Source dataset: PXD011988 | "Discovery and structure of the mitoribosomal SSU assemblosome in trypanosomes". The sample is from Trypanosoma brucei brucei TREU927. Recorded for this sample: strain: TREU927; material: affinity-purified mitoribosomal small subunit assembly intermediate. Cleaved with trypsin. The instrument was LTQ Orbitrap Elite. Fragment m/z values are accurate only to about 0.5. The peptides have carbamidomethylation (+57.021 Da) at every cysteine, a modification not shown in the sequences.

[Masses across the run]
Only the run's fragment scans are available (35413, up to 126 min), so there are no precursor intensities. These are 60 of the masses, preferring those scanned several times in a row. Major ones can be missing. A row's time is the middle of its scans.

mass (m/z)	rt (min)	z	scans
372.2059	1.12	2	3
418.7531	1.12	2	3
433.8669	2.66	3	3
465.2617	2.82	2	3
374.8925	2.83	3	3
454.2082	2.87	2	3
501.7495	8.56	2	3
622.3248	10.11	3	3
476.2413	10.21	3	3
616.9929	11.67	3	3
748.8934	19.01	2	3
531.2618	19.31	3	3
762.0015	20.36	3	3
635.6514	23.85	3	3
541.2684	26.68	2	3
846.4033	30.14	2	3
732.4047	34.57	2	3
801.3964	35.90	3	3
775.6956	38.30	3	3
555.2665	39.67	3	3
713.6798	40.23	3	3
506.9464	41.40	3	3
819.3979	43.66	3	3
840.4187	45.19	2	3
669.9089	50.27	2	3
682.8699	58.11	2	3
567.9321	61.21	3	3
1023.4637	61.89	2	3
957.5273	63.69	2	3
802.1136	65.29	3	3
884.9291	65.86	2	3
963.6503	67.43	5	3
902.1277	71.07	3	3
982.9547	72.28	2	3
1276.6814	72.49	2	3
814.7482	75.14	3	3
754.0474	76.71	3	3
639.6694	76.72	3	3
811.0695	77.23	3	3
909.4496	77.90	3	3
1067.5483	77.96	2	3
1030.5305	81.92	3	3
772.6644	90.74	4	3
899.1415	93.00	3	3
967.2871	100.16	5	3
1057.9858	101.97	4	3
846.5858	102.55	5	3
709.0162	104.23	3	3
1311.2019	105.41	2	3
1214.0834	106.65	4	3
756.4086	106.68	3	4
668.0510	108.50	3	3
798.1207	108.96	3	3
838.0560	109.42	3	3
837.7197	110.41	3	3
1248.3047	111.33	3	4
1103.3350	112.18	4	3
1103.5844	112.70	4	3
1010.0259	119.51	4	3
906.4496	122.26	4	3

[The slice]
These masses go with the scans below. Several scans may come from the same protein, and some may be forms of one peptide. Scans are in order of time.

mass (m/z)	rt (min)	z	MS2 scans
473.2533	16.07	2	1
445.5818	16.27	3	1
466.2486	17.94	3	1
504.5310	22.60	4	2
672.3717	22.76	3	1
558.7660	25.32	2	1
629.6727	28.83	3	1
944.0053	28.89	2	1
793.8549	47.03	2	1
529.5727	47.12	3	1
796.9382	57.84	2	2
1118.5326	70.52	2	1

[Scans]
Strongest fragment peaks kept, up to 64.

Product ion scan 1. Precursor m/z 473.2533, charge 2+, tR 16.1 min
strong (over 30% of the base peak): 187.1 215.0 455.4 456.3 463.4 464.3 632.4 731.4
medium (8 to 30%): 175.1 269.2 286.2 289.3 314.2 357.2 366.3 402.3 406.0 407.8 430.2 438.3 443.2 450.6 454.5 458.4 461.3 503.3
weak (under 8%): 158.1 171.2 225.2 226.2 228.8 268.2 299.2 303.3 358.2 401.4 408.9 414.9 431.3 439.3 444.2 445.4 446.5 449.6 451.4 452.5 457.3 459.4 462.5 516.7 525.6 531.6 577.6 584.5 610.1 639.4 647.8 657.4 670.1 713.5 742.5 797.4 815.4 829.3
Peptide call: DVVETLNR - firm
Fragment ions:
mz,ion
158.1,y_1-17
175.1,y_1
187.1,a_2
215.0,b_2
286.2,a_3
289.3,y_2
314.2,b_3
357.2,y_6-18(2+)
366.3,y_6(2+)
402.3,y_3
443.2,b_4
444.2,b_4 isotope
503.3,y_4
632.4,y_5
639.4,b_6-18
657.4,b_6
713.5,y_6-18
731.4,y_6

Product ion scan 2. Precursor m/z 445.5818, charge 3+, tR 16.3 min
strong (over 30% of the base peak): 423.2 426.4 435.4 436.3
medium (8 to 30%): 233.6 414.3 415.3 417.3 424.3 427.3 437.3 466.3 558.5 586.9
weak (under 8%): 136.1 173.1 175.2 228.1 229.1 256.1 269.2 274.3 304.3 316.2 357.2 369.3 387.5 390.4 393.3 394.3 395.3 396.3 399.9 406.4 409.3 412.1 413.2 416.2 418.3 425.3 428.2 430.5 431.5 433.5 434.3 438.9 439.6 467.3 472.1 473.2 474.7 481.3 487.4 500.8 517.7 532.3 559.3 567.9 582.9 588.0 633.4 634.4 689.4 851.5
Peptide call: SLRPWGTAPPPR - firm
Fragment ions:
mz,ion
173.1,a_2
175.2,y_1
233.6,y_4(2+)
357.2,b_3
369.3,y_3
426.4,b_8-18(2+) or a_4
435.4,b_8(2+)
436.3,b_4-18
466.3,y_4
467.3,y_4 isotope
567.9,y_10(2+)

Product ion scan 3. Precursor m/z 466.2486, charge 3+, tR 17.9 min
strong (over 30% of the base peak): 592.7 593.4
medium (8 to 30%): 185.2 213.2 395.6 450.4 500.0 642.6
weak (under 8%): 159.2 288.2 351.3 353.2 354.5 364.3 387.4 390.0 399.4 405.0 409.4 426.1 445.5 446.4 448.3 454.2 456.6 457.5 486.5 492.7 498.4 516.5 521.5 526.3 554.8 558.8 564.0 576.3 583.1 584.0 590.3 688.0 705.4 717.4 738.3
Peptide call: IVWVTAASHQER - good
Fragment ions:
mz,ion
185.2,a_2
213.2,b_2
395.6,y_10(3+)
399.4,b_3
450.4,y_8(2+)
500.0,y_9(2+)
592.7,y_10(2+)
642.6,y_11(2+)

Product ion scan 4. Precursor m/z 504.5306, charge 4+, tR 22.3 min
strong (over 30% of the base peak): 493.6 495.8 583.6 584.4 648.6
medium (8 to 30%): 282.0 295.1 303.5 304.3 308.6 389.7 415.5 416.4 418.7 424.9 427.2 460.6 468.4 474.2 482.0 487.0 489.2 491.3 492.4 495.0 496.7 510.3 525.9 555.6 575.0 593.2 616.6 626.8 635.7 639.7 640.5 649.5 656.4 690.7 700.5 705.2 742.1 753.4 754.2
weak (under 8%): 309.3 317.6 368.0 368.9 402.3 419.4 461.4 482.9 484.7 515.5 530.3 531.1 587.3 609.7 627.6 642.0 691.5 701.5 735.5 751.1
Peptide call: HTLGTPLEGHNLETVIRK - firm
Fragment ions:
mz,ion
304.3,b_6(2+)
416.4,y_3
510.3,b_5
515.5,y_4
555.6,y_9(2+) or y_15(3+)
583.6,y_10(2+)
616.6,y_5
648.6,y_11(2+)
700.5,b_13(2+)
751.1,b_14(2+)
753.4,y_13(2+)

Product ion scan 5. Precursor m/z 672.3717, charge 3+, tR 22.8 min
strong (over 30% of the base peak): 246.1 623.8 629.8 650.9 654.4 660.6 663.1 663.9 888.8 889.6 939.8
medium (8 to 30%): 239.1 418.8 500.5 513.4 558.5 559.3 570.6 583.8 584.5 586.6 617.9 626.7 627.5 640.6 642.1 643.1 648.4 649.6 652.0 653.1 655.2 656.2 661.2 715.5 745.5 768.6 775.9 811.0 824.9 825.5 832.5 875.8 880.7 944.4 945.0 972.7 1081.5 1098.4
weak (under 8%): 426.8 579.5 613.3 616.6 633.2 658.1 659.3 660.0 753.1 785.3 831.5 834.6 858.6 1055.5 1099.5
Same neutral mass as scan 4, in a different charge state. Shared peaks include that scan's y_5, y_10(2+) and y_11(2+).
Peptide call: HTLGTPLEGHNLETVIRK - good
Fragment ions:
mz,ion
239.1,b_2
513.4,b_10-18(2+)
579.5,b_11(2+)
583.8,y_10(2+)
616.6,y_5
623.8,b_17(3+)
648.4,y_11(2+)
745.5,y_6
831.5,b_8-18
832.5,y_15(2+)
858.6,y_7
888.8,y_16(2+)
939.8,y_17(2+)
972.7,y_8

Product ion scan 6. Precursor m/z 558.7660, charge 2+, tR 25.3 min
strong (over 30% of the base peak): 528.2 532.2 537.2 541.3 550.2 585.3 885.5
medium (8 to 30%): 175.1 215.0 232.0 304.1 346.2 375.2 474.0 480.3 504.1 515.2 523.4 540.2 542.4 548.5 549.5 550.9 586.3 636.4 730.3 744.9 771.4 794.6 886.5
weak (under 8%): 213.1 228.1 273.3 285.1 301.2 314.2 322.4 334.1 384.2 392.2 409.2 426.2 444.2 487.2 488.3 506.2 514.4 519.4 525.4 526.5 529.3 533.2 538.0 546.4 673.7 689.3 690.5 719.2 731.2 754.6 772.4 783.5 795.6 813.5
Peptide call: ACNWPLAER - firm
Fragment ions:
mz,ion
175.1,y_1
215.0,b_2-17
232.0,b_2
304.1,y_2
346.2,b_3
375.2,y_3
488.3,y_4
515.2,b_4-17
523.4,y_8(2+)
532.2,b_4
533.2,b_4 isotope
550.2,prec-18(2+)
585.3,y_5
586.3,y_5 isotope
771.4,y_6
772.4,y_6 isotope
813.5,b_7
885.5,y_7
886.5,y_7 isotope

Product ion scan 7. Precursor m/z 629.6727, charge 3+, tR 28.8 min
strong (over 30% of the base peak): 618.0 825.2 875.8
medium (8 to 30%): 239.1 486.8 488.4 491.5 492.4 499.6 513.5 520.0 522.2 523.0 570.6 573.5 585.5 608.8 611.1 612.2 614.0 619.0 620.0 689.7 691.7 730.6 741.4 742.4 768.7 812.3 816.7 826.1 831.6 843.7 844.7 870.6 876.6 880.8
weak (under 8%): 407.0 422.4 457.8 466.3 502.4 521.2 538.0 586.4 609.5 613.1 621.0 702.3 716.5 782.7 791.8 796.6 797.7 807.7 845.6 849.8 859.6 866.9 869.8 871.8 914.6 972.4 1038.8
Compared with scan 5, the neutral mass is about 128.10 Da lighter. Recurring here: that scan's b_2. Shifted by that mass, divided by the ion's charge: that scan's y_5 to 488.4 (y_4 here), y_7 to 730.6 (y_6 here), y_8 to 844.7 (y_7 here), y_10(2+) to 520.0 (y_9(2+) here), y_15(2+) to 768.7 (y_14(2+) here).
Peptide call: HTLGTPLEGHNLETVIR - firm
Fragment ions:
mz,ion
239.1,b_2
488.4,y_4
491.5,y_8(2+)
513.5,b_10-18(2+)
520.0,y_9(2+)
570.6,b_11-18(2+)
689.7,y_12(2+)
691.7,b_13-18(2+)
730.6,y_6
768.7,y_14(2+)
825.2,y_15(2+)
831.6,b_8-18
844.7,y_7
845.6,y_7 isotope
875.8,y_16(2+)
1038.8,y_9

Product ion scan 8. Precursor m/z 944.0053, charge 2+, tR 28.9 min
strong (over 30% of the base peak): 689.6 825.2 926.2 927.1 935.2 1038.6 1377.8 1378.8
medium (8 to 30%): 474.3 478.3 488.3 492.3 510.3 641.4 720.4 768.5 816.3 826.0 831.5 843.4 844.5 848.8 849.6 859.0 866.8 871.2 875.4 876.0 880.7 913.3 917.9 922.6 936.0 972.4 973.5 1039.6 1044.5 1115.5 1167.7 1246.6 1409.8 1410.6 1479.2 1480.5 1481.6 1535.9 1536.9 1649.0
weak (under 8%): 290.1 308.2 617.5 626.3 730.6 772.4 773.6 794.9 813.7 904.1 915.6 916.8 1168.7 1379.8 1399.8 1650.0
The same neutral mass as scan 7, in a different charge state and at about the same time. The peaks in common include that scan's y_4, y_6, y_7, y_9, y_12(2+), y_14(2+), y_15(2+) and y_16(2+).
Peptide call: HTLGTPLEGHNLETVIR - firm
Fragment ions:
mz,ion
488.3,y_4
492.3,b_5-18
510.3,b_5
617.5,y_5
689.6,y_12(2+)
720.4,b_7
730.6,y_6
768.5,y_14(2+)
825.2,y_15(2+)
831.5,b_8-18
844.5,y_7
849.6,b_8
866.8,y_16-18(2+)
875.4,y_16(2+)
935.2,prec-18(2+)
1038.6,y_9
1039.6,y_9 isotope
1167.7,y_10
1168.7,y_10 isotope
1377.8,y_12
1378.8,y_12 isotope
1399.8,b_13
1535.9,y_14
1649.0,y_15
1650.0,y_15 isotope

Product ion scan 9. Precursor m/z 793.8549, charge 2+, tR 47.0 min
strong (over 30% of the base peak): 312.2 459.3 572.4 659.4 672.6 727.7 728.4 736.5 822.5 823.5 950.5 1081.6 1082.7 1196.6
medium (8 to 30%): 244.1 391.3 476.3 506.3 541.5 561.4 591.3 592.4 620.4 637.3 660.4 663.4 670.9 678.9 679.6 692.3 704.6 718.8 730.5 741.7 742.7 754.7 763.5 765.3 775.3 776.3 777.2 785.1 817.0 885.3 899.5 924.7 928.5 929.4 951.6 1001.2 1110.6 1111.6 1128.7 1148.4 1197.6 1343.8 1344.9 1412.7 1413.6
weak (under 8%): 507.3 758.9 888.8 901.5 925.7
Peptide call: DQFDMQYSLFHR - firm
Fragment ions:
mz,ion
244.1,b_2
312.2,y_2
391.3,b_3
459.3,y_3
506.3,b_4
507.3,b_4 isotope
541.5,y_8(2+)
572.4,y_4
620.4,b_5-17
637.3,b_5
659.4,y_5
660.4,y_5 isotope
672.6,y_10(2+)
736.5,y_11(2+)
765.3,b_6
785.1,prec-18(2+)
822.5,y_6
823.5,y_6 isotope
928.5,b_7
929.4,b_7 isotope
950.5,y_7
951.6,y_7 isotope
1081.6,y_8
1082.7,y_8 isotope
1110.6,b_9-18
1111.6,b_9-18 isotope
1128.7,b_9
1196.6,y_9
1197.6,y_9 isotope
1343.8,y_10
1344.9,y_10 isotope
1412.7,b_11
1413.6,b_11 isotope

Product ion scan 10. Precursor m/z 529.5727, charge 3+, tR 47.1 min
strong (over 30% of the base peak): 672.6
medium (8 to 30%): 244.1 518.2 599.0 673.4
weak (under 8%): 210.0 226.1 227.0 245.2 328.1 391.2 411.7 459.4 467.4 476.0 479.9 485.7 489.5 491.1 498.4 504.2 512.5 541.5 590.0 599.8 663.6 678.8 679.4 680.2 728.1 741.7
Same neutral mass as scan 9, in a different charge state and at about the same time. The peaks in common include that scan's b_2, b_3, y_8(2+) and y_10(2+).
Peptide call: DQFDMQYSLFHR - firm
Fragment ions:
mz,ion
226.1,b_2-18
227.0,b_2-17
244.1,b_2
391.2,b_3
476.0,y_7(2+)
541.5,y_8(2+)
599.0,y_9(2+)
672.6,y_10(2+)

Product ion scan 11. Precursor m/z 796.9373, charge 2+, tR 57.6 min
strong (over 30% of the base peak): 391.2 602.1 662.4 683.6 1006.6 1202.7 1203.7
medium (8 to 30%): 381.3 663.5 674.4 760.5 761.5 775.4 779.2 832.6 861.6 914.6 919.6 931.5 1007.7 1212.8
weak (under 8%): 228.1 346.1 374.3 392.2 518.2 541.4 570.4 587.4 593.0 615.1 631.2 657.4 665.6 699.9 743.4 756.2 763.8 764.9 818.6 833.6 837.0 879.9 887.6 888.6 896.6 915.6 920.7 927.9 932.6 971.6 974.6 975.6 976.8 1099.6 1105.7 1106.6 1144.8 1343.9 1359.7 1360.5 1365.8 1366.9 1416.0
Peptide call: LNYPVSSGIPALFSK - firm
Fragment ions:
mz,ion
228.1,b_2
374.3,b_3-17
381.3,y_3
391.2,b_3
392.2,b_3 isotope
570.4,b_5-17
587.4,b_5
602.1,y_12(2+)
657.4,b_6-17
662.4,y_6
663.5,y_6 isotope
674.4,b_6
683.6,y_13(2+)
743.4,b_7-18
761.5,b_7
775.4,y_7
818.6,b_8
832.6,y_8
833.6,y_8 isotope
914.6,b_9-17
915.6,b_9-17 isotope
919.6,y_9
920.7,y_9 isotope
931.5,b_9
932.6,b_9 isotope
1006.6,y_10
1007.7,y_10 isotope
1099.6,b_11
1105.7,y_11
1106.6,y_11 isotope
1202.7,y_12
1203.7,y_12 isotope
1212.8,b_12
1359.7,b_13
1360.5,b_13 isotope
1365.8,y_13
1366.9,y_13 isotope

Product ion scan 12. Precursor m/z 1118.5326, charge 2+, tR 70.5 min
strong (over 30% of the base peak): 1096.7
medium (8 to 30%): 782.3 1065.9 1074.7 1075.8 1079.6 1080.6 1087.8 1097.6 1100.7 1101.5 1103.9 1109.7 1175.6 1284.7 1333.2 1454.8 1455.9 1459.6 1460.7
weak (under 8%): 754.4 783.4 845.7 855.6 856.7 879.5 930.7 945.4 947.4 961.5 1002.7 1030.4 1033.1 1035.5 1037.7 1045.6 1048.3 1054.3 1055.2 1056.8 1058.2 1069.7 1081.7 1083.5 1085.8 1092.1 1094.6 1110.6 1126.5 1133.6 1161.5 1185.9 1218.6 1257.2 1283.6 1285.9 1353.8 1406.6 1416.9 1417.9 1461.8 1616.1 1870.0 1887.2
Peptide call: GASVQMGETFMPSNIATAVFR, carrying a sodium ion in place of a proton (+21.982 Da) at an undetermined site - tentative
Fragment ions:
mz,ion
754.4,a_8
782.3,b_8
783.4,b_8 isotope
855.6,a_9
1030.4,b_10
1109.7,prec-18(2+)
1133.6,a_11
1161.5,b_11
1353.8,y_12
1454.8,y_13
1455.9,y_13 isotope
1459.6,b_14
1460.7,b_14 isotope

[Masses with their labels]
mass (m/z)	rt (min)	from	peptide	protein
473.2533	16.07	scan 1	DVVETLNR	Tb06.4F7.290
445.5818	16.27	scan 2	SLRPWGTAPPPR	Tb06.4F7.290
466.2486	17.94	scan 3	IVWVTAASHQER	Tb06.4F7.290
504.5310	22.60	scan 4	HTLGTPLEGHNLETVIRK	Tb06.4F7.290
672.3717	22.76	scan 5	HTLGTPLEGHNLETVIRK	Tb06.4F7.290
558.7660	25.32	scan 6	ACNWPLAER	Tb06.4F7.290
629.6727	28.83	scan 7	HTLGTPLEGHNLETVIR	Tb06.4F7.290
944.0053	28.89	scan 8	HTLGTPLEGHNLETVIR	Tb06.4F7.290
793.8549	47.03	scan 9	DQFDMQYSLFHR	Tb06.4F7.290
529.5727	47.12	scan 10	DQFDMQYSLFHR	Tb06.4F7.290
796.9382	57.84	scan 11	LNYPVSSGIPALFSK	Tb06.4F7.290
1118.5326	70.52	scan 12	GASVQMGETFMPSNIATAVFR + a sodium ion in place of a proton (+21.982 Da) (site open) (only a guess)	Tb06.4F7.290, if the peptide is right

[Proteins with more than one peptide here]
- Scans 1, 2, 3, 4, 5, 6, 7, 8, 9, 10 and 11: 8 peptides of Superoxide dismutase, putative (Tb06.4F7.290, Q586A1). These scans cover residues 60-112, 138-149, 173-184 and 245-253 of its 263 residues. Scan 12 may belong here too.